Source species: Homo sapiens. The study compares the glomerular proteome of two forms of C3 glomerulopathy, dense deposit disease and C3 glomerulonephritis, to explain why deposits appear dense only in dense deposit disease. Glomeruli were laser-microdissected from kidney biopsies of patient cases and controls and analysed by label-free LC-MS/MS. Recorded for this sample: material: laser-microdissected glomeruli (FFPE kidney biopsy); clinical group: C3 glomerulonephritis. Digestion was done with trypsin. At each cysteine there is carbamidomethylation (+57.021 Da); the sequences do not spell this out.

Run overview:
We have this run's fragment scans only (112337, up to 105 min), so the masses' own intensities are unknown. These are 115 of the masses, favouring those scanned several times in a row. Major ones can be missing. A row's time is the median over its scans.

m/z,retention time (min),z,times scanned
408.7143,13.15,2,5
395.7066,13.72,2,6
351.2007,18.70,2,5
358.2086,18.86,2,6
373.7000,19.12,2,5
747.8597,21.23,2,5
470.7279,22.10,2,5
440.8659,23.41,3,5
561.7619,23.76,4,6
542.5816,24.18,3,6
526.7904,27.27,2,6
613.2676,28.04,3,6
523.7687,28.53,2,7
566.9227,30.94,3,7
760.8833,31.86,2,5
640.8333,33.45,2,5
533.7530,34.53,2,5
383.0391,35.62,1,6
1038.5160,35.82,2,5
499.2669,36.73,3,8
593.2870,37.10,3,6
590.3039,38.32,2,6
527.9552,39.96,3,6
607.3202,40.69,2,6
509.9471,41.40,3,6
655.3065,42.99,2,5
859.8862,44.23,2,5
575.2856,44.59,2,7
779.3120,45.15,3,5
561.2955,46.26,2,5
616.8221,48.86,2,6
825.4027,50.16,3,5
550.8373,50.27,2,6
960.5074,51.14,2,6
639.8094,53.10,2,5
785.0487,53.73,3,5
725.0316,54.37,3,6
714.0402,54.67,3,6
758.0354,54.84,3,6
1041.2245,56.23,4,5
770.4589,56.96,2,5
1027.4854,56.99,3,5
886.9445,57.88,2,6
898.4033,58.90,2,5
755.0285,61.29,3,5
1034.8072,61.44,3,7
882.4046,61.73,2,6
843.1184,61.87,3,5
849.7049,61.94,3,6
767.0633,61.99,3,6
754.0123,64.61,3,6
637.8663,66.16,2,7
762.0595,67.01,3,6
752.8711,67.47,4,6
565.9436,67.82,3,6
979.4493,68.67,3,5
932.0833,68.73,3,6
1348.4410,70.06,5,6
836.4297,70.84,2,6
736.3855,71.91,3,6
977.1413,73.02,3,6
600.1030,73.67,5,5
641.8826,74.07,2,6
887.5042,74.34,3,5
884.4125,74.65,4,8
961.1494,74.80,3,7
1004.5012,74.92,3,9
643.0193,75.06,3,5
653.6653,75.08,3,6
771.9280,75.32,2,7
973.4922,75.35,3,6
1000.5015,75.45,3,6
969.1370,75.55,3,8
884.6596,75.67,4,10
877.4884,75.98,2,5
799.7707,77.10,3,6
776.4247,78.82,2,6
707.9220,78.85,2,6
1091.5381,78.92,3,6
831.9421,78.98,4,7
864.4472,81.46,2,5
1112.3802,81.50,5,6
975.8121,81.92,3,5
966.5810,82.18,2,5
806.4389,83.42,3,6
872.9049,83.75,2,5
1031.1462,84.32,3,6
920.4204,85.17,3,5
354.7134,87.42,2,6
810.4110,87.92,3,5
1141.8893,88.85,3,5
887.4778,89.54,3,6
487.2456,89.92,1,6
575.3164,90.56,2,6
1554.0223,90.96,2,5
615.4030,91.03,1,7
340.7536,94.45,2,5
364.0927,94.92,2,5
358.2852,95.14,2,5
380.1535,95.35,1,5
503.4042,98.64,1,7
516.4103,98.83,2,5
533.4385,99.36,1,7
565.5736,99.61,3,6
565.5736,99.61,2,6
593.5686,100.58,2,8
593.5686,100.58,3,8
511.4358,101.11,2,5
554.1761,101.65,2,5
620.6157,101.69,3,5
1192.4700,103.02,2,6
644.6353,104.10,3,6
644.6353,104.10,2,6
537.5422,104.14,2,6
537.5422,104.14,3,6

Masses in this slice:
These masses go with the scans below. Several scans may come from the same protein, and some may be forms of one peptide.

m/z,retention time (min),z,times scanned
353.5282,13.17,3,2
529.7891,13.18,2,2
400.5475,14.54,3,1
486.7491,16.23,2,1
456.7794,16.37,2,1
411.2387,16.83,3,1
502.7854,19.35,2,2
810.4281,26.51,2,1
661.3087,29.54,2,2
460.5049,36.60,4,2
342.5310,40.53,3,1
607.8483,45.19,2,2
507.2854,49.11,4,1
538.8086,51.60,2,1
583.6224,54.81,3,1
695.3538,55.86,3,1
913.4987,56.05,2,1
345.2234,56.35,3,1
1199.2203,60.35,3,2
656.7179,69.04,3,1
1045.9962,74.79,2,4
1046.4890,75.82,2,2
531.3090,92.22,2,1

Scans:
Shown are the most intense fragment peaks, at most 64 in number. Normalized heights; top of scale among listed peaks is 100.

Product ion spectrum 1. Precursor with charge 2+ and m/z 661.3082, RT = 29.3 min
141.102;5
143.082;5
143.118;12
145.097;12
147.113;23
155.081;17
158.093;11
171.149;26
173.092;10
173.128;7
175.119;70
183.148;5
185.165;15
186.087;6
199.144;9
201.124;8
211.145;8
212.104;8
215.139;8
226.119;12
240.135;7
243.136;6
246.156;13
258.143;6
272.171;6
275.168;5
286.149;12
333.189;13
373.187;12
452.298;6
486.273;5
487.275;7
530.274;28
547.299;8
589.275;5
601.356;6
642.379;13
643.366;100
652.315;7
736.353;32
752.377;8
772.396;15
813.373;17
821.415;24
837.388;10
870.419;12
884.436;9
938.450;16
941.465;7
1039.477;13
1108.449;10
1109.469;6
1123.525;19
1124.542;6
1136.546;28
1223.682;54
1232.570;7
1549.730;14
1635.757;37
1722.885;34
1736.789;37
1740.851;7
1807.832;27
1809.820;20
Putative peptide: unidentified

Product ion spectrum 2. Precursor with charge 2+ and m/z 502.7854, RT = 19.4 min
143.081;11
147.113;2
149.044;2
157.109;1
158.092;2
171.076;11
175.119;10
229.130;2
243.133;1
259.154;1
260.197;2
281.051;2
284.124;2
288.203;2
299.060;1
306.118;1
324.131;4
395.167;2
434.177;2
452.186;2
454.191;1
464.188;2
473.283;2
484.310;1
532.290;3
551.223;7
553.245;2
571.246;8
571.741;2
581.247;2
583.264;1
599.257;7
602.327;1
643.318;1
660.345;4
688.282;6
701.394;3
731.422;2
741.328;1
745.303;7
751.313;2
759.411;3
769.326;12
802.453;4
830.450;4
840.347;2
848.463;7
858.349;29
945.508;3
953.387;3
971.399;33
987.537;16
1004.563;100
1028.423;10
Putative peptide: RFVEQVAR [strong]
From: Collagen alpha-2(VI) chain (COL6A2, P12110)
What each peak is:
143.081;11 [none]
147.113;2 [none]
149.044;2 [none]
157.109;1 [y1-18]
158.092;2 [y1-17]
171.076;11 [none]
175.119;10 [y1]
229.130;2 [y2-17]
243.133;1 [none]
259.154;1 [none]
260.197;2 [none]
281.051;2 [none]
284.124;2 [none]
288.203;2 [none]
299.060;1 [none]
306.118;1 [none]
324.131;4 [none]
395.167;2 [none]
434.177;2 [none]
452.186;2 [none]
454.191;1 [none]
464.188;2 [none]
473.283;2 [y4]
484.310;1 [none]
532.290;3 [b4]
551.223;7 [none]
553.245;2 [none]
571.246;8 [none]
571.741;2 [none]
581.247;2 [none]
583.264;1 [none]
599.257;7 [none]
602.327;1 [y5]
643.318;1 [b5-17]
660.345;4 [b5]
688.282;6 [none]
701.394;3 [y6]
731.422;2 [a6]
741.328;1 [none]
745.303;7 [none]
751.313;2 [none]
759.411;3 [b6]
769.326;12 [none]
802.453;4 [a7]
830.450;4 [b7]
840.347;2 [none]
848.463;7 [y7]
858.349;29 [none]
945.508;3 [none]
953.387;3 [none]
971.399;33 [none]
987.537;16 [none]
1004.563;100 [precursor]
1028.423;10 [none]

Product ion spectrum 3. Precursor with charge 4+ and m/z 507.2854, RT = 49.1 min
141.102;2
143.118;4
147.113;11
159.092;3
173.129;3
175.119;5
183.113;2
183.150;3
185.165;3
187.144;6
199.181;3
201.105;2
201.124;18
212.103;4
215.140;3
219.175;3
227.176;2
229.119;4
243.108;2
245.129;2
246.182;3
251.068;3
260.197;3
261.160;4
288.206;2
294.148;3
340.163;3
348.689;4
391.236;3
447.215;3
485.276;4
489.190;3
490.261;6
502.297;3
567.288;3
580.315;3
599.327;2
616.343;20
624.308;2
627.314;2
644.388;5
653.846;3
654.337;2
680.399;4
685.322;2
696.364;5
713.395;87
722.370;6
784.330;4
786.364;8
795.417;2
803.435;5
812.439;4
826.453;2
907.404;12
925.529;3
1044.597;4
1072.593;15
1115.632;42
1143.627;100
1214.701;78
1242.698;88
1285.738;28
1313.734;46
Putative peptide: AREEGIRLFAVAPNQNLK [very strong]
From: Collagen alpha-2(VI) chain (COL6A2, P12110)
What each peak is:
141.102;2 [none]
143.118;4 [none]
147.113;11 [y1]
159.092;3 [none]
173.129;3 [none]
175.119;5 [none]
183.113;2 [none]
183.150;3 [none]
185.165;3 [none]
187.144;6 [none]
199.181;3 [none]
201.105;2 [none]
201.124;18 [none]
212.103;4 [PN internal]
215.140;3 [none]
219.175;3 [none]
227.176;2 [none]
229.119;4 [none]
243.108;2 [NQ internal]
245.129;2 [none]
246.182;3 [none]
251.068;3 [none]
260.197;3 [y2]
261.160;4 [LF internal]
288.206;2 [none]
294.148;3 [none]
340.163;3 [b3-17]
348.689;4 [y6-17^2]
391.236;3 [none]
447.215;3 [none]
485.276;4 [y4-17]
489.190;3 [none]
490.261;6 [none]
502.297;3 [y4]
567.288;3 [PNQNL internal]
580.315;3 [none]
599.327;2 [none]
616.343;20 [y5]
624.308;2 [none]
627.314;2 [none]
644.388;5 [none]
653.846;3 [none]
654.337;2 [none]
680.399;4 [none]
685.322;2 [none]
696.364;5 [y6-17]
713.395;87 [y6]
722.370;6 [none]
784.330;4 [none]
786.364;8 [none]
795.417;2 [b7-17]
803.435;5 [none]
812.439;4 [b7]
826.453;2 [none]
907.404;12 [none]
925.529;3 [b8]
1044.597;4 [a9]
1072.593;15 [b9]
1115.632;42 [a10]
1143.627;100 [b10]
1214.701;78 [y11]
1242.698;88 [b11]
1285.738;28 [a12]
1313.734;46 [b12]

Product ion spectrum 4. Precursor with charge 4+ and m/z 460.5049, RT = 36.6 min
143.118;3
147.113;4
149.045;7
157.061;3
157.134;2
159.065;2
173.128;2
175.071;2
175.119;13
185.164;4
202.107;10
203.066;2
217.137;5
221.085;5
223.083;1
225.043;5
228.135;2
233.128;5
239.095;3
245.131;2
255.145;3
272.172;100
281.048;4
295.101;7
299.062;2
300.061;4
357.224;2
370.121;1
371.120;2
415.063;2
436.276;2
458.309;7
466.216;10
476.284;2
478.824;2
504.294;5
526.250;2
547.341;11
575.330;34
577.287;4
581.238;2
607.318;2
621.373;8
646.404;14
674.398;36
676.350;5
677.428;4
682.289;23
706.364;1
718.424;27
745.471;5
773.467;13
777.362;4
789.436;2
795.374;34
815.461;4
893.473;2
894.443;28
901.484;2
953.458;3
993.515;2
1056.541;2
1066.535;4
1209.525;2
Putative peptide: TRVFAVVITDGRHDPR [very strong]
From: Collagen alpha-2(VI) chain (COL6A2, P12110)
What each peak is:
143.118;3 [none]
147.113;4 [none]
149.045;7 [none]
157.061;3 [none]
157.134;2 [none]
159.065;2 [none]
173.128;2 [none]
175.071;2 [none]
175.119;13 [y1]
185.164;4 [none]
202.107;10 [none]
203.066;2 [none]
217.137;5 [none]
221.085;5 [none]
223.083;1 [none]
225.043;5 [none]
228.135;2 [none]
233.128;5 [none]
239.095;3 [none]
245.131;2 [none]
255.145;3 [y2-17]
272.172;100 [y2]
281.048;4 [none]
295.101;7 [none]
299.062;2 [none]
300.061;4 [none]
357.224;2 [b3]
370.121;1 [none]
371.120;2 [none]
415.063;2 [none]
436.276;2 [none]
458.309;7 [none]
466.216;10 [DGRH internal]
476.284;2 [none]
478.824;2 [none]
504.294;5 [b4]
526.250;2 [none]
547.341;11 [none]
575.330;34 [b5]
577.287;4 [none]
581.238;2 [none]
607.318;2 [none]
621.373;8 [none]
646.404;14 [a6]
674.398;36 [b6]
676.350;5 [none]
677.428;4 [none]
682.289;23 [none]
706.364;1 [none]
718.424;27 [none]
745.471;5 [a7]
773.467;13 [b7]
777.362;4 [none]
789.436;2 [none]
795.374;34 [none]
815.461;4 [none]
893.473;2 [none]
894.443;28 [none]
901.484;2 [none]
953.458;3 [y8]
993.515;2 [none]
1056.541;2 [none]
1066.535;4 [y9]
1209.525;2 [none]

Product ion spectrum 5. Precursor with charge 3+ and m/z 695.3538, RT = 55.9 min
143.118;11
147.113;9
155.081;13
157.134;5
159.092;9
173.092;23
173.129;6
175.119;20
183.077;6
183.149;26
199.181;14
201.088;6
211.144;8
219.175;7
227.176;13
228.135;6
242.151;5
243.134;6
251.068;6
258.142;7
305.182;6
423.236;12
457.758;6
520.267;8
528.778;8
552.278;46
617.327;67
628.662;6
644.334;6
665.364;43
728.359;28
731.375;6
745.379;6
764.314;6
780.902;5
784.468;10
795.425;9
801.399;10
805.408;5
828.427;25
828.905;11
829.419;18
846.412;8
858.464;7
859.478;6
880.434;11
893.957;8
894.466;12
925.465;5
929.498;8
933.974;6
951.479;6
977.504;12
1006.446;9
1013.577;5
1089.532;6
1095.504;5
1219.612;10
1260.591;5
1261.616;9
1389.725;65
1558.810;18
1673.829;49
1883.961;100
Putative peptide: EAPIDKK(ac)GNFNYIEFTR [weak] / EAPIDK(ac)KGNFNYIEFTR [weak]
The peaks do not settle the modification site.
From: Myosin regulatory light chain 12A (MYL12A, P19105) (or a close relative)
What each peak is, taking the likeliest candidate:
143.118;11 [immonium K(ac)]
147.113;9 [none]
155.081;13 [none]
157.134;5 [none]
159.092;9 [none]
173.092;23 [a2]
173.129;6 [none]
175.119;20 [y1]
183.077;6 [b2-18]
183.149;26 [PI-28 internal]
199.181;14 [none]
201.088;6 [b2]
211.144;8 [PI internal]
219.175;7 [none]
227.176;13 [none]
228.135;6 [K(ac)G internal]
242.151;5 [none]
243.134;6 [IE internal]
251.068;6 [none]
258.142;7 [none]
305.182;6 [none]
423.236;12 [y3]
457.758;6 [none]
520.267;8 [none]
528.778;8 [none]
552.278;46 [y4]
617.327;67 [none]
628.662;6 [y15^3]
644.334;6 [none]
665.364;43 [y5]
728.359;28 [none]
731.375;6 [none]
745.379;6 [none]
764.314;6 [none]
780.902;5 [none]
784.468;10 [none]
795.425;9 [none]
801.399;10 [none]
805.408;5 [none]
828.427;25 [y6]
828.905;11 [y13-17^2]
829.419;18 [none]
846.412;8 [none]
858.464;7 [none]
859.478;6 [none]
880.434;11 [none]
893.957;8 [y14^2]
894.466;12 [y14^2 13C]
925.465;5 [none]
929.498;8 [none]
933.974;6 [y15-17^2]
951.479;6 [none]
977.504;12 [b9-18]
1006.446;9 [none]
1013.577;5 [none]
1089.532;6 [y8]
1095.504;5 [none]
1219.612;10 [none]
1260.591;5 [y10]
1261.616;9 [none]
1389.725;65 [none]
1558.810;18 [y12]
1673.829;49 [y13]
1883.961;100 [y15]

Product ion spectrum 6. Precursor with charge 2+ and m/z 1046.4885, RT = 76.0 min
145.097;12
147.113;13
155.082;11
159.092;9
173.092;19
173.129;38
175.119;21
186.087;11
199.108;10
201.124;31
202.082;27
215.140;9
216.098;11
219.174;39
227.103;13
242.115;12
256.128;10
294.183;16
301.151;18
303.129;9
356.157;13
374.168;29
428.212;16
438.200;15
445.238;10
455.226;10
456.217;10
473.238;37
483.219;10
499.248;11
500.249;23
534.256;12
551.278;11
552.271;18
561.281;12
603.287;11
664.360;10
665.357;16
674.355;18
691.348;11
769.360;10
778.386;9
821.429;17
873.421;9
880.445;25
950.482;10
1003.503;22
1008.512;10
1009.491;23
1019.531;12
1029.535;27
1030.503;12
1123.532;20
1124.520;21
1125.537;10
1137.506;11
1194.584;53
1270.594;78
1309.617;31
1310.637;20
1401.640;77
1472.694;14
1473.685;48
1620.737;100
Putative peptide: ATSNVFAMFDQSQIQ(deam)EFK [strong] / ATSNVFAMFDQSQ(deam)IQEFK [very weak]
The peaks do not settle the modification site.
From: Myosin regulatory light chain 12A (MYL12A, P19105) (or a close relative)
What each peak is, taking the likeliest candidate:
145.097;12 [a2]
147.113;13 [y1]
155.082;11 [b2-18]
159.092;9 [none]
173.092;19 [b2]
173.129;38 [none]
175.119;21 [none]
186.087;11 [none]
199.108;10 [none]
201.124;31 [none]
202.082;27 [none]
215.140;9 [none]
216.098;11 [none]
219.174;39 [none]
227.103;13 [none]
242.115;12 [b3-18]
256.128;10 [none]
294.183;16 [y2]
301.151;18 [SNV internal]
303.129;9 [TSN internal]
356.157;13 [b4-18]
374.168;29 [b4]
428.212;16 [none]
438.200;15 [none]
445.238;10 [none]
455.226;10 [b5-18]
456.217;10 [b5-17]
473.238;37 [b5]
483.219;10 [none]
499.248;11 [none]
500.249;23 [none]
534.256;12 [y4-18]
551.278;11 [none]
552.271;18 [y4]
561.281;12 [none]
603.287;11 [b6-17]
664.360;10 [none]
665.357;16 [y5]
674.355;18 [none]
691.348;11 [b7]
769.360;10 [none]
778.386;9 [none]
821.429;17 [none]
873.421;9 [none]
880.445;25 [y7]
950.482;10 [none]
1003.503;22 [none]
1008.512;10 [y8]
1009.491;23 [none]
1019.531;12 [none]
1029.535;27 [none]
1030.503;12 [none]
1123.532;20 [y9]
1124.520;21 [none]
1125.537;10 [none]
1137.506;11 [none]
1194.584;53 [none]
1270.594;78 [y10]
1309.617;31 [none]
1310.637;20 [none]
1401.640;77 [y11]
1472.694;14 [y12]
1473.685;48 [none]
1620.737;100 [none]

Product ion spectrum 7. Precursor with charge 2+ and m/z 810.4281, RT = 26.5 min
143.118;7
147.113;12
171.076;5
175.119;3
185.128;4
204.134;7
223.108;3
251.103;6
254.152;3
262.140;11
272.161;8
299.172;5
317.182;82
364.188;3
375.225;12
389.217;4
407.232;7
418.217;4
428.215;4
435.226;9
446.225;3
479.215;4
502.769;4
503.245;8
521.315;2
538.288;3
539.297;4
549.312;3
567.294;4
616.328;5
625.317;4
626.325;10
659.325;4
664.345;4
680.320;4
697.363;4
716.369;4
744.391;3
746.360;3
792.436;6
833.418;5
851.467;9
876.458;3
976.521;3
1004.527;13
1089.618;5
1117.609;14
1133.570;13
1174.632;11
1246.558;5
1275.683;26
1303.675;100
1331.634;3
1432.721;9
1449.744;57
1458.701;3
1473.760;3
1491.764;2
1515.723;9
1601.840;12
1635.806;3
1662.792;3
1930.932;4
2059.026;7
Putative peptide: GLP(ox)GPRGPQGALGEP(ox)GK [weak]
From: Collagen alpha-2(VI) chain (COL6A2, P12110), if the peptide is right
What each peak is:
143.118;7 [a2]
147.113;12 [y1]
171.076;5 [P(ox)G internal]
175.119;3 [none]
185.128;4 [AL internal]
204.134;7 [y2]
223.108;3 [none]
251.103;6 [none]
254.152;3 [none]
262.140;11 [none]
272.161;8 [none]
299.172;5 [y3-18]
317.182;82 [y3]
364.188;3 [y8-17^2]
375.225;12 [none]
389.217;4 [none]
407.232;7 [none]
418.217;4 [none]
428.215;4 [y4-18]
435.226;9 [none]
446.225;3 [y4]
479.215;4 [none]
502.769;4 [b11^2]
503.245;8 [y5]
521.315;2 [none]
538.288;3 [none]
539.297;4 [none]
549.312;3 [none]
567.294;4 [none]
616.328;5 [y6]
625.317;4 [none]
626.325;10 [none]
659.325;4 [none]
664.345;4 [none]
680.320;4 [none]
697.363;4 [none]
716.369;4 [y15-18^2]
744.391;3 [y8]
746.360;3 [none]
792.436;6 [none]
833.418;5 [none]
851.467;9 [none]
876.458;3 [b9]
976.521;3 [none]
1004.527;13 [b11]
1089.618;5 [a12]
1117.609;14 [b12]
1133.570;13 [none]
1174.632;11 [b13]
1246.558;5 [none]
1275.683;26 [a14]
1303.675;100 [b14]
1331.634;3 [none]
1432.721;9 [y15-17]
1449.744;57 [y15]
1458.701;3 [none]
1473.760;3 [b16]
1491.764;2 [none]
1515.723;9 [none]
1601.840;12 [none]
1635.806;3 [none]
1662.792;3 [none]
1930.932;4 [none]
2059.026;7 [none]

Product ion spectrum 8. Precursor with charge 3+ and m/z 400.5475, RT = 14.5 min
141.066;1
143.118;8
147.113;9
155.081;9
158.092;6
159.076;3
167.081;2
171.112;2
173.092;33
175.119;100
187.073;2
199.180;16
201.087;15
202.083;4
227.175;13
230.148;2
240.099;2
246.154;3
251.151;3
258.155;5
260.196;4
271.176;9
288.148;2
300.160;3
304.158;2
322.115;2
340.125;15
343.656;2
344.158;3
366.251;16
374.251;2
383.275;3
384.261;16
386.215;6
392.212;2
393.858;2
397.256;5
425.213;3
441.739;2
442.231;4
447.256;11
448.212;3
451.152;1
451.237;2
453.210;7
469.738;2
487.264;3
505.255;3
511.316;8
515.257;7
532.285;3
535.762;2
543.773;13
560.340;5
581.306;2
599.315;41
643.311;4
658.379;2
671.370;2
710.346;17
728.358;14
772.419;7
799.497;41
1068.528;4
Putative peptide: LGEQNFHKAR [very strong]
From: Collagen alpha-2(VI) chain (COL6A2, P12110)
What each peak is:
141.066;1 [none]
143.118;8 [a2]
147.113;9 [none]
155.081;9 [none]
158.092;6 [y1-17]
159.076;3 [none]
167.081;2 [none]
171.112;2 [b2]
173.092;33 [none]
175.119;100 [y1]
187.073;2 [none]
199.180;16 [none]
201.087;15 [none]
202.083;4 [none]
227.175;13 [none]
230.148;2 [none]
240.099;2 [none]
246.154;3 [y2]
251.151;3 [none]
258.155;5 [none]
260.196;4 [none]
271.176;9 [none]
288.148;2 [none]
300.160;3 [b3]
304.158;2 [none]
322.115;2 [none]
340.125;15 [none]
343.656;2 [none]
344.158;3 [none]
366.251;16 [none]
374.251;2 [y3]
383.275;3 [none]
384.261;16 [none]
386.215;6 [none]
392.212;2 [none]
393.858;2 [none]
397.256;5 [none]
425.213;3 [none]
441.739;2 [none]
442.231;4 [y7-17^2]
447.256;11 [none]
448.212;3 [none]
451.152;1 [none]
451.237;2 [none]
453.210;7 [none]
469.738;2 [none]
487.264;3 [none]
505.255;3 [none]
511.316;8 [y4]
515.257;7 [y8^2]
532.285;3 [none]
535.762;2 [none]
543.773;13 [y9^2]
560.340;5 [none]
581.306;2 [none]
599.315;41 [none]
643.311;4 [none]
658.379;2 [y5]
671.370;2 [none]
710.346;17 [none]
728.358;14 [none]
772.419;7 [y6]
799.497;41 [none]
1068.528;4 [y9-18]

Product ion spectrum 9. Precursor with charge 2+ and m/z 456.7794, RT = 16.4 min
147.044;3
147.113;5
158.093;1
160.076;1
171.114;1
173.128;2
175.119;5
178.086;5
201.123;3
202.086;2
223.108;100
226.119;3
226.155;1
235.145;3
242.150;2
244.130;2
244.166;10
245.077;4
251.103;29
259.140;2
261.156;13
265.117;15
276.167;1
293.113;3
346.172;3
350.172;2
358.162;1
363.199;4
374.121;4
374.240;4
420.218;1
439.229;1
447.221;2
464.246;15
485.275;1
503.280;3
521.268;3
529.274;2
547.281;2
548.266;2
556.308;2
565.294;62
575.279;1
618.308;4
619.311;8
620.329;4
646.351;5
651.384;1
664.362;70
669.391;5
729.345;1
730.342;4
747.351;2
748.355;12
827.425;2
Putative peptide: LGAIAKDPK [strong]
From: Collagen alpha-2(VI) chain (COL6A2, P12110)
What each peak is:
147.044;3 [none]
147.113;5 [y1]
158.093;1 [none]
160.076;1 [none]
171.114;1 [b2]
173.128;2 [none]
175.119;5 [none]
178.086;5 [none]
201.123;3 [none]
202.086;2 [none]
223.108;100 [none]
226.119;3 [none]
226.155;1 [y2-18]
235.145;3 [y4-18^2]
242.150;2 [b3]
244.130;2 [none]
244.166;10 [y2]
245.077;4 [none]
251.103;29 [none]
259.140;2 [none]
261.156;13 [none]
265.117;15 [none]
276.167;1 [none]
293.113;3 [none]
346.172;3 [none]
350.172;2 [none]
358.162;1 [none]
363.199;4 [none]
374.121;4 [none]
374.240;4 [none]
420.218;1 [none]
439.229;1 [none]
447.221;2 [none]
464.246;15 [none]
485.275;1 [none]
503.280;3 [none]
521.268;3 [none]
529.274;2 [none]
547.281;2 [none]
548.266;2 [none]
556.308;2 [none]
565.294;62 [none]
575.279;1 [none]
618.308;4 [none]
619.311;8 [none]
620.329;4 [none]
646.351;5 [none]
651.384;1 [b7-18]
664.362;70 [none]
669.391;5 [b7]
729.345;1 [none]
730.342;4 [none]
747.351;2 [none]
748.355;12 [none]
827.425;2 [none]
Looks chimeric with: SYVTTSTR (2+, m/z 457.73): y1 175.119, b2 251.103, y2 276.167, b3 350.172, y3 363.199, y4 464.246, y5 565.294, y6 664.362, y7 827.425

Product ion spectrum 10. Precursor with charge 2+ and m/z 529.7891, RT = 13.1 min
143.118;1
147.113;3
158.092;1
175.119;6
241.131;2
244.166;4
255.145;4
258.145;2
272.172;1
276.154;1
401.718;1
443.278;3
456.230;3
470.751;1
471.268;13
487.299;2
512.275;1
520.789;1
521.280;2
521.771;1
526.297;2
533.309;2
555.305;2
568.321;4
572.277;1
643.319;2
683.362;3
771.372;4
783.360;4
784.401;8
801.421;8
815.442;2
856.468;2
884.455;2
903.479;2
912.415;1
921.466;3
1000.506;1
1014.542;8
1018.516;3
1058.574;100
Putative peptide: TRGQEAQLR [very strong]
From: Nuclear receptor-interacting protein 2 (NRIP2, Q9BQI9)
What each peak is:
143.118;1 [none]
147.113;3 [none]
158.092;1 [y1-17]
175.119;6 [y1]
241.131;2 [b2-17]
244.166;4 [none]
255.145;4 [none]
258.145;2 [none]
272.172;1 [none]
276.154;1 [none]
401.718;1 [none]
443.278;3 [none]
456.230;3 [none]
470.751;1 [y8-17^2]
471.268;13 [none]
487.299;2 [y4]
512.275;1 [none]
520.789;1 [precursor-18^2]
521.280;2 [precursor-17^2]
521.771;1 [none]
526.297;2 [none]
533.309;2 [none]
555.305;2 [none]
568.321;4 [none]
572.277;1 [b5]
643.319;2 [b6]
683.362;3 [none]
771.372;4 [b7]
783.360;4 [none]
784.401;8 [y7-17]
801.421;8 [y7]
815.442;2 [none]
856.468;2 [a8]
884.455;2 [b8]
903.479;2 [none]
912.415;1 [none]
921.466;3 [none]
1000.506;1 [none]
1014.542;8 [none]
1018.516;3 [none]
1058.574;100 [precursor]
Looks chimeric with: RGGSLPPHTQVHGSR (3+, m/z 529.28): y4 456.230, b5 471.268, b6 568.321, y6 683.362, b9 903.479, y8 921.466, y9 1018.516

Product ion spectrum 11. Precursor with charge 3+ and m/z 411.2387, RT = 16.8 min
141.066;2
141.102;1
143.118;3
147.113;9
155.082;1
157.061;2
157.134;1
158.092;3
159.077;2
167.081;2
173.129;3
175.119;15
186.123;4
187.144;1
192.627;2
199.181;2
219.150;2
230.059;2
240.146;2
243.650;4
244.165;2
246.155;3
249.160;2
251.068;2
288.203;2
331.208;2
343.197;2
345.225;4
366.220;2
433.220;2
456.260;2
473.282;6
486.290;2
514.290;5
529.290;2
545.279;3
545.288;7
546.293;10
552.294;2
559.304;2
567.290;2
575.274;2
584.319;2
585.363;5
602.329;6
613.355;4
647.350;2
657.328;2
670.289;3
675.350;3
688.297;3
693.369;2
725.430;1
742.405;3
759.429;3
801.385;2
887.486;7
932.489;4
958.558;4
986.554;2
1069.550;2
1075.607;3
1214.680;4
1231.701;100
Against scan 2, this peptide measures about 227.14 Da heavier. Recurring here: that scan's y1, y4 and y5. Shifted by that mass: scan 2's b4 to 759.429 (b6 here), b5 to 887.486 (b7 here), b6 to 986.554 (b8 here).
Putative peptide: ARRFVEQVAR [very strong]
From: Collagen alpha-2(VI) chain (COL6A2, P12110)
What each peak is:
141.066;2 [none]
141.102;1 [none]
143.118;3 [none]
147.113;9 [none]
155.082;1 [none]
157.061;2 [none]
157.134;1 [none]
158.092;3 [y1-17]
159.077;2 [none]
167.081;2 [none]
173.129;3 [none]
175.119;15 [y1]
186.123;4 [none]
187.144;1 [none]
192.627;2 [b3^2]
199.181;2 [none]
219.150;2 [none]
230.059;2 [none]
240.146;2 [none]
243.650;4 [none]
244.165;2 [none]
246.155;3 [y2]
249.160;2 [none]
251.068;2 [none]
288.203;2 [none]
331.208;2 [none]
343.197;2 [none]
345.225;4 [y3]
366.220;2 [none]
433.220;2 [none]
456.260;2 [y4-17]
473.282;6 [y4]
486.290;2 [none]
514.290;5 [b4-17]
529.290;2 [none]
545.279;3 [none]
545.288;7 [none]
546.293;10 [none]
552.294;2 [none]
559.304;2 [none]
567.290;2 [none]
575.274;2 [none]
584.319;2 [y5-18]
585.363;5 [none]
602.329;6 [y5]
613.355;4 [b5-17]
647.350;2 [none]
657.328;2 [none]
670.289;3 [none]
675.350;3 [none]
688.297;3 [none]
693.369;2 [none]
725.430;1 [none]
742.405;3 [b6-17]
759.429;3 [b6]
801.385;2 [none]
887.486;7 [b7]
932.489;4 [none]
958.558;4 [a8]
986.554;2 [b8]
1069.550;2 [none]
1075.607;3 [none]
1214.680;4 [none]
1231.701;100 [precursor]

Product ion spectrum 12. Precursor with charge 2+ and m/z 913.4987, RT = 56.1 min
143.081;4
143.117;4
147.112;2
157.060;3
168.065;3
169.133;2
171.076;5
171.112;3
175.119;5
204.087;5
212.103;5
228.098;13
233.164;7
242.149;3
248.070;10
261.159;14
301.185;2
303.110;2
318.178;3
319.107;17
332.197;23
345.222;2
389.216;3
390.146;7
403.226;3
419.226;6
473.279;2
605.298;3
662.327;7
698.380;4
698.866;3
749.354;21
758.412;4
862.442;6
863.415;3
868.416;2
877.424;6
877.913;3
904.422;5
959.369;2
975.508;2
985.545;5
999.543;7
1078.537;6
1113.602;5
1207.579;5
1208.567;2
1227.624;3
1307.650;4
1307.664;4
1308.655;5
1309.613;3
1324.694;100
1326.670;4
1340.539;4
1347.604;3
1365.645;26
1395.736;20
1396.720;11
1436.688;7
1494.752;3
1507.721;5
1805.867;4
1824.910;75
Putative peptide: LFAVAPNQNLK(fo)EQGLR [strong]
From: Collagen alpha-2(VI) chain (COL6A2, P12110)
What each peak is:
143.081;4 [none]
143.117;4 [none]
147.112;2 [none]
157.060;3 [none]
168.065;3 [none]
169.133;2 [none]
171.076;5 [none]
171.112;3 [none]
175.119;5 [y1]
204.087;5 [none]
212.103;5 [none]
228.098;13 [none]
233.164;7 [a2]
242.149;3 [AVA internal]
248.070;10 [none]
261.159;14 [b2]
301.185;2 [none]
303.110;2 [none]
318.178;3 [FAV internal]
319.107;17 [none]
332.197;23 [b3]
345.222;2 [y3]
389.216;3 [FAVA internal]
390.146;7 [none]
403.226;3 [none]
419.226;6 [none]
473.279;2 [y4]
605.298;3 [none]
662.327;7 [none]
698.380;4 [y12^2]
698.866;3 [none]
749.354;21 [none]
758.412;4 [y6]
862.442;6 [none]
863.415;3 [none]
868.416;2 [none]
877.424;6 [none]
877.913;3 [none]
904.422;5 [none]
959.369;2 [none]
975.508;2 [none]
985.545;5 [y8]
999.543;7 [none]
1078.537;6 [none]
1113.602;5 [y9]
1207.579;5 [none]
1208.567;2 [none]
1227.624;3 [y10]
1307.650;4 [none]
1307.664;4 [y11-17]
1308.655;5 [none]
1309.613;3 [none]
1324.694;100 [y11]
1326.670;4 [none]
1340.539;4 [none]
1347.604;3 [none]
1365.645;26 [none]
1395.736;20 [y12]
1396.720;11 [none]
1436.688;7 [none]
1494.752;3 [none]
1507.721;5 [none]
1805.867;4 [none]
1824.910;75 [none]

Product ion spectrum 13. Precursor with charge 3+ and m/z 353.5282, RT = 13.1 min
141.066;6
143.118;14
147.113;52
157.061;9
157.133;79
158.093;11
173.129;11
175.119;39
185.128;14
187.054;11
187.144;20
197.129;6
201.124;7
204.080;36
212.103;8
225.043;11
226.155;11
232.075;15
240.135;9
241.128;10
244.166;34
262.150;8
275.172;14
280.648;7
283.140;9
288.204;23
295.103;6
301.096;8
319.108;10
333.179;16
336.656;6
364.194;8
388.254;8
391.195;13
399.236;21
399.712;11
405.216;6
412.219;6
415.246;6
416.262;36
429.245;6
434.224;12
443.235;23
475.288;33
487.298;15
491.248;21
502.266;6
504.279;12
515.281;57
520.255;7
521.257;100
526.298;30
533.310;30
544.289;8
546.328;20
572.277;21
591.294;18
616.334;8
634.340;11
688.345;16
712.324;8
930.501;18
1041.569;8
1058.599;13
The same neutral mass as scan 10, in a different charge state and at about the same time. Recurring here: that scan's b5, y1 and y4.
Putative peptide: TRGQEAQLR [very strong]
From: Nuclear receptor-interacting protein 2 (NRIP2, Q9BQI9)
What each peak is:
141.066;6 [none]
143.118;14 [none]
147.113;52 [none]
157.061;9 [none]
157.133;79 [none]
158.093;11 [b3^2]
173.129;11 [none]
175.119;39 [y1]
185.128;14 [none]
187.054;11 [none]
187.144;20 [none]
197.129;6 [none]
201.124;7 [none]
204.080;36 [none]
212.103;8 [none]
225.043;11 [none]
226.155;11 [none]
232.075;15 [none]
240.135;9 [none]
241.128;10 [b2-17]
244.166;34 [none]
262.150;8 [none]
275.172;14 [none]
280.648;7 [none]
283.140;9 [none]
288.204;23 [y2]
295.103;6 [none]
301.096;8 [none]
319.108;10 [none]
333.179;16 [none]
336.656;6 [none]
364.194;8 [y6-17^2]
388.254;8 [none]
391.195;13 [none]
399.236;21 [y3-17]
399.712;11 [none]
405.216;6 [none]
412.219;6 [none]
415.246;6 [none]
416.262;36 [y3]
429.245;6 [none]
434.224;12 [b8-17^2]
443.235;23 [b4]
475.288;33 [none]
487.298;15 [y4]
491.248;21 [none]
502.266;6 [none]
504.279;12 [none]
515.281;57 [none]
520.255;7 [none]
521.257;100 [none]
526.298;30 [none]
533.310;30 [none]
544.289;8 [none]
546.328;20 [none]
572.277;21 [b5]
591.294;18 [none]
616.334;8 [y5]
634.340;11 [none]
688.345;16 [none]
712.324;8 [none]
930.501;18 [none]
1041.569;8 [none]
1058.599;13 [none]

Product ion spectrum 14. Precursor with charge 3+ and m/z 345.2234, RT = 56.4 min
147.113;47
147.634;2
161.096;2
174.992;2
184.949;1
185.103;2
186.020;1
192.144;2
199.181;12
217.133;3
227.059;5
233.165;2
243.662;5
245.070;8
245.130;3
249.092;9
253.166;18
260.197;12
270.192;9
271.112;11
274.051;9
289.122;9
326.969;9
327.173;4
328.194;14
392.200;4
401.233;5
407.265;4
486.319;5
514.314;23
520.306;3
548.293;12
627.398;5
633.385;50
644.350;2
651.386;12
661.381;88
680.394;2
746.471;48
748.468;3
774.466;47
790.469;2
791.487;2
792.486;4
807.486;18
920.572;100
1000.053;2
Putative peptide: IIRPFFLK [very strong]
From: Receptor expression-enhancing protein 5 (REEP5, Q00765)
What each peak is:
147.113;47 [y1]
147.634;2 [none]
161.096;2 [none]
174.992;2 [none]
184.949;1 [none]
185.103;2 [none]
186.020;1 [none]
192.144;2 [b3^2]
199.181;12 [a2]
217.133;3 [PF-28 internal]
227.059;5 [none]
233.165;2 [none]
243.662;5 [none]
245.070;8 [none]
245.130;3 [PF internal]
249.092;9 [none]
253.166;18 [none]
260.197;12 [y2]
270.192;9 [IR internal]
271.112;11 [none]
274.051;9 [none]
289.122;9 [none]
326.969;9 [none]
327.173;4 [none]
328.194;14 [none]
392.200;4 [PFF internal]
401.233;5 [none]
407.265;4 [y3]
486.319;5 [none]
514.314;23 [IRPF internal]
520.306;3 [none]
548.293;12 [none]
627.398;5 [b5]
633.385;50 [none]
644.350;2 [none]
651.386;12 [y5]
661.381;88 [none]
680.394;2 [none]
746.471;48 [a6]
748.468;3 [none]
774.466;47 [b6]
790.469;2 [none]
791.487;2 [none]
792.486;4 [none]
807.486;18 [y6]
920.572;100 [y7]
1000.053;2 [none]

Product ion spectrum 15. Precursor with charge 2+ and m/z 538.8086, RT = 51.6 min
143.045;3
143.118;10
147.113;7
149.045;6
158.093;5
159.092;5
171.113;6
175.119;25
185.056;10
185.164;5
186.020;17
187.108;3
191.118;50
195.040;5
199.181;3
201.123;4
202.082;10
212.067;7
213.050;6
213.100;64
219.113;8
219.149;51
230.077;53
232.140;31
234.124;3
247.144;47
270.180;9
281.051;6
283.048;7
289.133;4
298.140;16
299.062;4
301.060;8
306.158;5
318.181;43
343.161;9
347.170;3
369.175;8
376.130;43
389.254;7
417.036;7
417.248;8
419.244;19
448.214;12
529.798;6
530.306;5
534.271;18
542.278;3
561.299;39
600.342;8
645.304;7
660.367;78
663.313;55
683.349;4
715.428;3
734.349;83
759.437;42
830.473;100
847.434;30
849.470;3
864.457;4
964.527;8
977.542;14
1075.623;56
Putative peptide: VFAVVITDGR [very strong]
From: Collagen alpha-2(VI) chain (COL6A2, P12110)
What each peak is:
143.045;3 [none]
143.118;10 [AV-28 internal]
147.113;7 [none]
149.045;6 [none]
158.093;5 [y1-17]
159.092;5 [none]
171.113;6 [AV internal]
175.119;25 [y1]
185.056;10 [none]
185.164;5 [none]
186.020;17 [none]
187.108;3 [none]
191.118;50 [FA-28 internal]
195.040;5 [none]
199.181;3 [none]
201.123;4 [none]
202.082;10 [none]
212.067;7 [none]
213.050;6 [none]
213.100;64 [none]
219.113;8 [FA internal]
219.149;51 [a2]
230.077;53 [none]
232.140;31 [y2]
234.124;3 [none]
247.144;47 [b2]
270.180;9 [AVV internal]
281.051;6 [none]
283.048;7 [none]
289.133;4 [none]
298.140;16 [none]
299.062;4 [none]
301.060;8 [none]
306.158;5 [none]
318.181;43 [b3]
343.161;9 [none]
347.170;3 [y3]
369.175;8 [none]
376.130;43 [none]
389.254;7 [a4]
417.036;7 [none]
417.248;8 [b4]
419.244;19 [none]
448.214;12 [y4]
529.798;6 [precursor-18^2]
530.306;5 [none]
534.271;18 [none]
542.278;3 [none]
561.299;39 [y5]
600.342;8 [none]
645.304;7 [none]
660.367;78 [y6]
663.313;55 [none]
683.349;4 [none]
715.428;3 [none]
734.349;83 [none]
759.437;42 [y7]
830.473;100 [y8]
847.434;30 [none]
849.470;3 [none]
864.457;4 [none]
964.527;8 [none]
977.542;14 [y9]
1075.623;56 [none]
Looks chimeric with: DNLAEDIMR (2+, m/z 538.76): b2 230.077, y2 306.158, b3 343.161, y3 419.244, y4 534.271, y5 663.313, y6 734.349, y7 847.434

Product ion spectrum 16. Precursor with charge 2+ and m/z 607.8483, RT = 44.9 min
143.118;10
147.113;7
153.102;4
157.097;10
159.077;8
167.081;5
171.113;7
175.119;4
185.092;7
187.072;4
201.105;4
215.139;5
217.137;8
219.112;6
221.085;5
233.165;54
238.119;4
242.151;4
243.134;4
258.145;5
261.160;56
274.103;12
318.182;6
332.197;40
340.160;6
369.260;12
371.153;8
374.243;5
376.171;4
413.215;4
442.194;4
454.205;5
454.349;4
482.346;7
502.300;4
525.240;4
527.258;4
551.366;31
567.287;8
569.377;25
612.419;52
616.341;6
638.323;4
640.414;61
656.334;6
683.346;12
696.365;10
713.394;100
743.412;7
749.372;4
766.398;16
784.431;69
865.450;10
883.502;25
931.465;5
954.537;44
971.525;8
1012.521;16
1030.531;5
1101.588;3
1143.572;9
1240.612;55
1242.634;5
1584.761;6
Relative to scan 3, the neutral mass is about 811.43 Da lighter. Shared peaks include scan 3's y1 and y5. Shifted by that mass: scan 3's b9 to 261.160 (b2 here), b10 to 332.197 (b3 here), b12 to 502.300 (b5 here).
Putative peptide: LFAVAPNQNLK [very strong]
From: Collagen alpha-2(VI) chain (COL6A2, P12110)
What each peak is:
143.118;10 [AV-28 internal]
147.113;7 [y1]
153.102;4 [none]
157.097;10 [none]
159.077;8 [none]
167.081;5 [none]
171.113;7 [AV internal]
175.119;4 [none]
185.092;7 [none]
187.072;4 [none]
201.105;4 [none]
215.139;5 [none]
217.137;8 [none]
219.112;6 [FA internal]
221.085;5 [none]
233.165;54 [a2]
238.119;4 [none]
242.151;4 [AVA internal]
243.134;4 [none]
258.145;5 [none]
261.160;56 [b2]
274.103;12 [none]
318.182;6 [FAV internal]
332.197;40 [b3]
340.160;6 [PNQ internal]
369.260;12 [none]
371.153;8 [none]
374.243;5 [y3]
376.171;4 [none]
413.215;4 [none]
442.194;4 [none]
454.205;5 [PNQN internal]
454.349;4 [none]
482.346;7 [none]
502.300;4 [b5]
525.240;4 [none]
527.258;4 [none]
551.366;31 [none]
567.287;8 [PNQNL internal]
569.377;25 [none]
612.419;52 [none]
616.341;6 [y5]
638.323;4 [none]
640.414;61 [none]
656.334;6 [none]
683.346;12 [none]
696.365;10 [b7-17]
713.394;100 [b7]
743.412;7 [none]
749.372;4 [none]
766.398;16 [none]
784.431;69 [y7]
865.450;10 [none]
883.502;25 [y8]
931.465;5 [none]
954.537;44 [y9]
971.525;8 [none]
1012.521;16 [none]
1030.531;5 [none]
1101.588;3 [none]
1143.572;9 [none]
1240.612;55 [none]
1242.634;5 [none]
1584.761;6 [none]

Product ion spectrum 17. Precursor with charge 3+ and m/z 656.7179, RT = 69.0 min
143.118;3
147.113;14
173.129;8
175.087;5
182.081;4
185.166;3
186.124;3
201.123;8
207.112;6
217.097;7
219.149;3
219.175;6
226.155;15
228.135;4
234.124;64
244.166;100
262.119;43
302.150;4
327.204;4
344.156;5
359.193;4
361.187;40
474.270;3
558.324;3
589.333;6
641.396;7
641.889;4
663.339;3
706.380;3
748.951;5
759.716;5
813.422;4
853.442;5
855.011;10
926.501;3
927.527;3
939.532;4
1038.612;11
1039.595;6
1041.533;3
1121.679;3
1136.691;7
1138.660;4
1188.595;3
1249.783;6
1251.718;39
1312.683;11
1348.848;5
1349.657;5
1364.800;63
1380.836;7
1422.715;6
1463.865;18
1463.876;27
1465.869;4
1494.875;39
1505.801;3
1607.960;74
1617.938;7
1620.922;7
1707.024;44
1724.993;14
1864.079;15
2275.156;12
Against scan 9, this peptide measures about 1055.59 Da heavier. Shared peaks include that scan's y1 and y2. Moved by the same mass: that scan's b7 to 1724.993 (b16 here).
Putative peptide: NFVINVVNRLGAIAKDPK [very strong]
From: Collagen alpha-2(VI) chain (COL6A2, P12110)
What each peak is:
143.118;3 [none]
147.113;14 [y1]
173.129;8 [none]
175.087;5 [none]
182.081;4 [none]
185.166;3 [none]
186.124;3 [none]
201.123;8 [none]
207.112;6 [none]
217.097;7 [none]
219.149;3 [none]
219.175;6 [none]
226.155;15 [y2-18]
228.135;4 [IN internal]
234.124;64 [a2]
244.166;100 [y2]
262.119;43 [b2]
302.150;4 [none]
327.204;4 [y6-18^2]
344.156;5 [b3-17]
359.193;4 [y3]
361.187;40 [b3]
474.270;3 [b4]
558.324;3 [y5]
589.333;6 [none]
641.396;7 [none]
641.889;4 [none]
663.339;3 [none]
706.380;3 [none]
748.951;5 [none]
759.716;5 [none]
813.422;4 [none]
853.442;5 [none]
855.011;10 [none]
926.501;3 [none]
927.527;3 [none]
939.532;4 [none]
1038.612;11 [none]
1039.595;6 [none]
1041.533;3 [none]
1121.679;3 [none]
1136.691;7 [none]
1138.660;4 [none]
1188.595;3 [none]
1249.783;6 [none]
1251.718;39 [none]
1312.683;11 [none]
1348.848;5 [none]
1349.657;5 [none]
1364.800;63 [none]
1380.836;7 [y13]
1422.715;6 [none]
1463.865;18 [none]
1463.876;27 [none]
1465.869;4 [none]
1494.875;39 [y14]
1505.801;3 [none]
1607.960;74 [y15]
1617.938;7 [none]
1620.922;7 [none]
1707.024;44 [y16]
1724.993;14 [b16]
1864.079;15 [none]
2275.156;12 [none]

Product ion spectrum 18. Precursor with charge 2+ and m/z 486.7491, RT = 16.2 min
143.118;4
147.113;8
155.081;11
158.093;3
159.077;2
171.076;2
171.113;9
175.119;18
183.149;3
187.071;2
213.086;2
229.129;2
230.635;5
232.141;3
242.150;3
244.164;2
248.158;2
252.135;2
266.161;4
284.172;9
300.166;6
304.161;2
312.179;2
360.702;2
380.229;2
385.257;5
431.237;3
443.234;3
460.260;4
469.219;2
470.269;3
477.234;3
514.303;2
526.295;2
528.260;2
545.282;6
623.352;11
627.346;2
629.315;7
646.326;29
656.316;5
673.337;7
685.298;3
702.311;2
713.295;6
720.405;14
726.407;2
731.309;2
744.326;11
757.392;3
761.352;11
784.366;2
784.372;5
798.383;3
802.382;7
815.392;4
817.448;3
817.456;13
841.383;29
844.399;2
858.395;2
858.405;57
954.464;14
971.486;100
Compared with scan 8, the neutral mass is about 227.14 Da lighter. Recurring here: that scan's b2. Shifted by that mass: that scan's y3 to 147.113 (y1 here), y4 to 284.172 (y2 here), y5 to 431.237 (y3 here), y6 to 545.282 (y4 here).
Putative peptide: LGEQNFHK [very strong]
From: Collagen alpha-2(VI) chain (COL6A2, P12110)
What each peak is:
143.118;4 [a2]
147.113;8 [y1]
155.081;11 [none]
158.093;3 [none]
159.077;2 [none]
171.076;2 [none]
171.113;9 [b2]
175.119;18 [none]
183.149;3 [none]
187.071;2 [none]
213.086;2 [none]
229.129;2 [none]
230.635;5 [none]
232.141;3 [none]
242.150;3 [none]
244.164;2 [none]
248.158;2 [none]
252.135;2 [none]
266.161;4 [y2-18]
284.172;9 [y2]
300.166;6 [none]
304.161;2 [none]
312.179;2 [none]
360.702;2 [none]
380.229;2 [none]
385.257;5 [none]
431.237;3 [y3]
443.234;3 [none]
460.260;4 [none]
469.219;2 [none]
470.269;3 [none]
477.234;3 [none]
514.303;2 [none]
526.295;2 [none]
528.260;2 [y4-17]
545.282;6 [y4]
623.352;11 [none]
627.346;2 [none]
629.315;7 [none]
646.326;29 [none]
656.316;5 [y5-17]
673.337;7 [y5]
685.298;3 [none]
702.311;2 [none]
713.295;6 [none]
720.405;14 [none]
726.407;2 [none]
731.309;2 [none]
744.326;11 [none]
757.392;3 [none]
761.352;11 [none]
784.366;2 [none]
784.372;5 [y6-18]
798.383;3 [none]
802.382;7 [y6]
815.392;4 [none]
817.448;3 [none]
817.456;13 [none]
841.383;29 [y7-18]
844.399;2 [none]
858.395;2 [none]
858.405;57 [none]
954.464;14 [none]
971.486;100 [none]

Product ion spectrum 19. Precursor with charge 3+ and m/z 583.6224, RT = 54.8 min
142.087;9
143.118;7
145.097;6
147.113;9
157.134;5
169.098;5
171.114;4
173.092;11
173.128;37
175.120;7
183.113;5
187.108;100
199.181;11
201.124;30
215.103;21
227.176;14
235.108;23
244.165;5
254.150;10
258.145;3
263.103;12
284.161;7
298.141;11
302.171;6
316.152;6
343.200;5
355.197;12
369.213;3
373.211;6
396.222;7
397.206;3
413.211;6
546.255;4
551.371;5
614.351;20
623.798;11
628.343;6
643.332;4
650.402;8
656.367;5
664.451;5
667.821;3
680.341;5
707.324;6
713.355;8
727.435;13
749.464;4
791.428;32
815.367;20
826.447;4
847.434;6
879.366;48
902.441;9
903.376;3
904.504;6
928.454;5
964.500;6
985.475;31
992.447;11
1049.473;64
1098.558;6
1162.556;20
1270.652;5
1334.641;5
Putative peptide: DVTVTAIGIGDM(ox)FHEK [very strong]
From: Collagen alpha-2(VI) chain (COL6A2, P12110)
What each peak is:
142.087;9 [none]
143.118;7 [none]
145.097;6 [none]
147.113;9 [y1]
157.134;5 [none]
169.098;5 [none]
171.114;4 [none]
173.092;11 [none]
173.128;37 [none]
175.120;7 [none]
183.113;5 [none]
187.108;100 [a2]
199.181;11 [none]
201.124;30 [none]
215.103;21 [b2]
227.176;14 [none]
235.108;23 [none]
244.165;5 [none]
254.150;10 [none]
258.145;3 [y2-18]
263.103;12 [none]
284.161;7 [TVT-18 internal]
298.141;11 [b3-18]
302.171;6 [TVT internal]
316.152;6 [b3]
343.200;5 [TAIG internal]
355.197;12 [none]
369.213;3 [none]
373.211;6 [TVTA internal]
396.222;7 [none]
397.206;3 [b4-18]
413.211;6 [y3]
546.255;4 [none]
551.371;5 [none]
614.351;20 [none]
623.798;11 [none]
628.343;6 [none]
643.332;4 [none]
650.402;8 [none]
656.367;5 [none]
664.451;5 [none]
667.821;3 [y12^2]
680.341;5 [none]
707.324;6 [y5]
713.355;8 [none]
727.435;13 [none]
749.464;4 [none]
791.428;32 [none]
815.367;20 [y7-64]
826.447;4 [none]
847.434;6 [none]
879.366;48 [y7]
902.441;9 [none]
903.376;3 [none]
904.504;6 [none]
928.454;5 [y8-64]
964.500;6 [none]
985.475;31 [y9-64]
992.447;11 [y8]
1049.473;64 [y9]
1098.558;6 [y10-64]
1162.556;20 [y10]
1270.652;5 [none]
1334.641;5 [y12]

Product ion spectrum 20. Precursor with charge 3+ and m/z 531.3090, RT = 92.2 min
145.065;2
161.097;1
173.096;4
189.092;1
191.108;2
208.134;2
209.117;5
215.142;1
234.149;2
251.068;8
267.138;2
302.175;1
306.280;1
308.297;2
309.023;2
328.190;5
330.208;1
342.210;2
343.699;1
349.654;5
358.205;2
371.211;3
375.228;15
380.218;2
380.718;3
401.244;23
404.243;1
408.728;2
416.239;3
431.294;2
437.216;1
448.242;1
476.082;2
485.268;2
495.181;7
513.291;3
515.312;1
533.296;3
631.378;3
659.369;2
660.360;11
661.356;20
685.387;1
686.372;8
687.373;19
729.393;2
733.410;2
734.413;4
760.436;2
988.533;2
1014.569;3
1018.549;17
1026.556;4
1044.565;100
Putative peptide: QKTRVFAVVITDGR selected as M+2 [weak]
From: Collagen alpha-2(VI) chain (COL6A2, P12110), if the peptide is right
What each peak is:
145.065;2 [none]
161.097;1 [none]
173.096;4 [none]
189.092;1 [none]
191.108;2 [none]
208.134;2 [none]
209.117;5 [none]
215.142;1 [none]
234.149;2 [none]
251.068;8 [none]
267.138;2 [none]
302.175;1 [none]
306.280;1 [none]
308.297;2 [none]
309.023;2 [none]
328.190;5 [none]
330.208;1 [a3]
342.210;2 [none]
343.699;1 [none]
349.654;5 [none]
358.205;2 [b3]
371.211;3 [y7-18^2]
375.228;15 [none]
380.218;2 [y7^2]
380.718;3 [b6^2]
401.244;23 [none]
404.243;1 [none]
408.728;2 [none]
416.239;3 [b7^2]
431.294;2 [none]
437.216;1 [none]
448.242;1 [none]
476.082;2 [none]
485.268;2 [none]
495.181;7 [none]
513.291;3 [none]
515.312;1 [b9^2]
533.296;3 [none]
631.378;3 [none]
659.369;2 [none]
660.360;11 [y6]
661.356;20 [none]
685.387;1 [none]
686.372;8 [none]
687.373;19 [none]
729.393;2 [none]
733.410;2 [none]
734.413;4 [none]
760.436;2 [b6]
988.533;2 [none]
1014.569;3 [none]
1018.549;17 [none]
1026.556;4 [none]
1044.565;100 [none]

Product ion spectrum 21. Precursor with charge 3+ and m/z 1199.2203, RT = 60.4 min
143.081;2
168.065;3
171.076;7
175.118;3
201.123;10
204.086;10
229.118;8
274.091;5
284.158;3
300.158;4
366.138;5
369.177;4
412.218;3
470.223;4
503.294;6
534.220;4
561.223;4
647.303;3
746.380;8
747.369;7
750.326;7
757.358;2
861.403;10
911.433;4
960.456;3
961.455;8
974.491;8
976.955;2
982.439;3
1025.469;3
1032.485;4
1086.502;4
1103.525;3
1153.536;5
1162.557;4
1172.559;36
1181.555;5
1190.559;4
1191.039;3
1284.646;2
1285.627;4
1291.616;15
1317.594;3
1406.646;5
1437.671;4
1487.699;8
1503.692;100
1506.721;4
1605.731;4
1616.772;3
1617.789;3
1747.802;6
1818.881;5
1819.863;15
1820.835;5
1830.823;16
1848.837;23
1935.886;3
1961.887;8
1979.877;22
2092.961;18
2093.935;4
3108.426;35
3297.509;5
Putative peptide: DIASTPHELYRN(deam)DYATMLPDSTEIDQDTINR [strong]
From: Collagen alpha-2(VI) chain (COL6A2, P12110)
What each peak is:
143.081;2 [none]
168.065;3 [none]
171.076;7 [none]
175.118;3 [y1]
201.123;10 [a2]
204.086;10 [none]
229.118;8 [b2]
274.091;5 [none]
284.158;3 [none]
300.158;4 [b3]
366.138;5 [none]
369.177;4 [b4-18]
412.218;3 [none]
470.223;4 [b5-18]
503.294;6 [y4]
534.220;4 [none]
561.223;4 [none]
647.303;3 [none]
746.380;8 [y6]
747.369;7 [none]
750.326;7 [none]
757.358;2 [b13^2]
861.403;10 [y7]
911.433;4 [none]
960.456;3 [y17^2]
961.455;8 [none]
974.491;8 [y8]
976.955;2 [none]
982.439;3 [none]
1025.469;3 [none]
1032.485;4 [none]
1086.502;4 [y9-17]
1103.525;3 [y9]
1153.536;5 [none]
1162.557;4 [none]
1172.559;36 [none]
1181.555;5 [none]
1190.559;4 [none]
1191.039;3 [none]
1284.646;2 [none]
1285.627;4 [none]
1291.616;15 [y11]
1317.594;3 [none]
1406.646;5 [y12]
1437.671;4 [y24^2]
1487.699;8 [none]
1503.692;100 [y13]
1506.721;4 [none]
1605.731;4 [none]
1616.772;3 [y14]
1617.789;3 [y14 13C]
1747.802;6 [b15]
1818.881;5 [none]
1819.863;15 [none]
1820.835;5 [a16]
1830.823;16 [b16-18]
1848.837;23 [b16]
1935.886;3 [none]
1961.887;8 [b17-18]
1979.877;22 [b17]
2092.961;18 [b18]
2093.935;4 [none]
3108.426;35 [y26]
3297.509;5 [none]

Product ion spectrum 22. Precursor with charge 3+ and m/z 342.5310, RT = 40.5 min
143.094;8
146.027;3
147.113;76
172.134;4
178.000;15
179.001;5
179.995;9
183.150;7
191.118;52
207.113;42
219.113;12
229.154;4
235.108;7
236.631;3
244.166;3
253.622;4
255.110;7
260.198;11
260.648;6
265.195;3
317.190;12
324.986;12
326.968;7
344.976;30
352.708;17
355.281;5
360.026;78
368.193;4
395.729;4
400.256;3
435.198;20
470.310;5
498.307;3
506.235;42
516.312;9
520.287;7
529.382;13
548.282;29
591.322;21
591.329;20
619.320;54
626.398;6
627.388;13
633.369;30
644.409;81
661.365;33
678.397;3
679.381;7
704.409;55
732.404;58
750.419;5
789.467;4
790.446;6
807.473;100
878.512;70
Putative peptide: FAYDRLIK [very strong]
From: Collagen alpha-2(VI) chain (COL6A2, P12110)
What each peak is:
143.094;8 [none]
146.027;3 [none]
147.113;76 [y1]
172.134;4 [none]
178.000;15 [none]
179.001;5 [none]
179.995;9 [none]
183.150;7 [none]
191.118;52 [a2]
207.113;42 [none]
219.113;12 [b2]
229.154;4 [none]
235.108;7 [none]
236.631;3 [none]
244.166;3 [none]
253.622;4 [none]
255.110;7 [none]
260.198;11 [y2]
260.648;6 [none]
265.195;3 [y4^2]
317.190;12 [none]
324.986;12 [none]
326.968;7 [none]
344.976;30 [none]
352.708;17 [none]
355.281;5 [none]
360.026;78 [none]
368.193;4 [none]
395.729;4 [y6-17^2]
400.256;3 [none]
435.198;20 [YDR internal]
470.310;5 [none]
498.307;3 [DRLI internal]
506.235;42 [AYDR internal]
516.312;9 [none]
520.287;7 [none]
529.382;13 [y4]
548.282;29 [YDRL internal]
591.322;21 [none]
591.329;20 [none]
619.320;54 [none]
626.398;6 [y5-18]
627.388;13 [y5-17]
633.369;30 [none]
644.409;81 [y5]
661.365;33 [none]
678.397;3 [none]
679.381;7 [none]
704.409;55 [none]
732.404;58 [none]
750.419;5 [none]
789.467;4 [y6-18]
790.446;6 [y6-17]
807.473;100 [y6]
878.512;70 [y7]

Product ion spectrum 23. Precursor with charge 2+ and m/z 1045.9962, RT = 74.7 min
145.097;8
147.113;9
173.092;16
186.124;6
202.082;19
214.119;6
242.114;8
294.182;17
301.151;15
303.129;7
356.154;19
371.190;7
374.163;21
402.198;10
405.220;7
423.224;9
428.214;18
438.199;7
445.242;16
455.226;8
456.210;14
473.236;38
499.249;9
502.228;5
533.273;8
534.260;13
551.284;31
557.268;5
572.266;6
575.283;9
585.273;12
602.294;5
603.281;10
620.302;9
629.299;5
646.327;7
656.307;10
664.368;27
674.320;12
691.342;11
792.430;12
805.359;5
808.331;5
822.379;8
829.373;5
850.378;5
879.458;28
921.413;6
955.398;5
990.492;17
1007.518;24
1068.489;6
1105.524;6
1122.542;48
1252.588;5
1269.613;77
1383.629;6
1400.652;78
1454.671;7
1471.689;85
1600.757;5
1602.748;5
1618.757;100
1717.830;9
Against scan 6, this peptide measures about 0.98 Da lighter. The peaks in common include that scan's b2, b4, b5, b7, y1 and y2. Moved by the same mass: scan 6's y4 to 551.284, y5 to 664.368, y7 to 879.458, y8 to 1007.518, y9 to 1122.542.
Putative peptide: ATSNVFAMFDQSQIQEFK [very strong]
From: Myosin regulatory light chain 12A (MYL12A, P19105) (or a close relative)
What each peak is:
145.097;8 [a2]
147.113;9 [y1]
173.092;16 [b2]
186.124;6 [NV-28 internal]
202.082;19 [SN internal]
214.119;6 [NV internal]
242.114;8 [b3-18]
294.182;17 [y2]
301.151;15 [SNV internal]
303.129;7 [TSN internal]
356.154;19 [b4-18]
371.190;7 [IQE internal]
374.163;21 [b4]
402.198;10 [TSNV internal]
405.220;7 [none]
423.224;9 [y3]
428.214;18 [none]
438.199;7 [none]
445.242;16 [a5]
455.226;8 [b5-18]
456.210;14 [b5-17]
473.236;38 [b5]
499.249;9 [QIQE internal]
502.228;5 [none]
533.273;8 [y4-18]
534.260;13 [y4-17]
551.284;31 [y4]
557.268;5 [none]
572.266;6 [none]
575.283;9 [none]
585.273;12 [none]
602.294;5 [b6-18]
603.281;10 [b6-17]
620.302;9 [b6]
629.299;5 [none]
646.327;7 [none]
656.307;10 [none]
664.368;27 [y5]
674.320;12 [b7-17]
691.342;11 [b7]
792.430;12 [y6]
805.359;5 [b8-17]
808.331;5 [none]
822.379;8 [b8]
829.373;5 [none]
850.378;5 [none]
879.458;28 [y7]
921.413;6 [none]
955.398;5 [none]
990.492;17 [y8-17]
1007.518;24 [y8]
1068.489;6 [none]
1105.524;6 [y9-17]
1122.542;48 [y9]
1252.588;5 [y10-17]
1269.613;77 [y10]
1383.629;6 [y11-17]
1400.652;78 [y11]
1454.671;7 [y12-17]
1471.689;85 [y12]
1600.757;5 [y13-18]
1602.748;5 [none]
1618.757;100 [y13]
1717.830;9 [y14]

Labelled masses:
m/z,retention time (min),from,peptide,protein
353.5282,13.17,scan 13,TRGQEAQLR,NRIP2
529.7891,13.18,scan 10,TRGQEAQLR,NRIP2
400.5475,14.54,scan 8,LGEQNFHKAR,COL6A2
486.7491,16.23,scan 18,LGEQNFHK,COL6A2
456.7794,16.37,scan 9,LGAIAKDPK,COL6A2
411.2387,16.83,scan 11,ARRFVEQVAR,COL6A2
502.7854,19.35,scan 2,RFVEQVAR,COL6A2
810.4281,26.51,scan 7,GLP(ox)GPRGPQGALGEP(ox)GK (uncertain),"COL6A2, if the peptide is right"
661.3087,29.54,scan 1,no label,-
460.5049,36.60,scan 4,TRVFAVVITDGRHDPR,COL6A2
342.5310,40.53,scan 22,FAYDRLIK,COL6A2
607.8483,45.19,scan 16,LFAVAPNQNLK,COL6A2
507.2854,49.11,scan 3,AREEGIRLFAVAPNQNLK,COL6A2
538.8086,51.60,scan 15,VFAVVITDGR,COL6A2
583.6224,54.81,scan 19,DVTVTAIGIGDM(ox)FHEK,COL6A2
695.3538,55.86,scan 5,EAPIDKK(ac)GNFNYIEFTR (site uncertain),MYL12A (or a close relative)
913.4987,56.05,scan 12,LFAVAPNQNLK(fo)EQGLR,COL6A2
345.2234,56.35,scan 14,IIRPFFLK,REEP5
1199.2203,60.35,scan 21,DIASTPHELYRN(deam)DYATMLPDSTEIDQDTINR,COL6A2
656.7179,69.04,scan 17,NFVINVVNRLGAIAKDPK,COL6A2
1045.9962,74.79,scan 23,ATSNVFAMFDQSQIQEFK,MYL12A (or a close relative)
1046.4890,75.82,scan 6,ATSNVFAMFDQSQIQ(deam)EFK (site uncertain),MYL12A (or a close relative)
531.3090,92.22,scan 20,QKTRVFAVVITDGR selected as M+2 (only a guess),"COL6A2, if the peptide is right"

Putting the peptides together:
- Scans 2, 3, 4, 8, 9, 11, 12, 15, 16, 17, 18, 19, 21 and 22: 14 peptides of Collagen alpha-2(VI) chain (COL6A2, P12110). These scans cover residues 180-233, 636-653, 709-716, 723-738, 751-766 and 844-861 of its 1019 residues. Scans 7 and 20 may belong here too.
- Scans 5, 6 and 23: 2 peptides of Myosin regulatory light chain 12A (MYL12A, P19105). These scans cover residues 17-34 and 144-160 of its 171 residues. Each could also come from a close relative.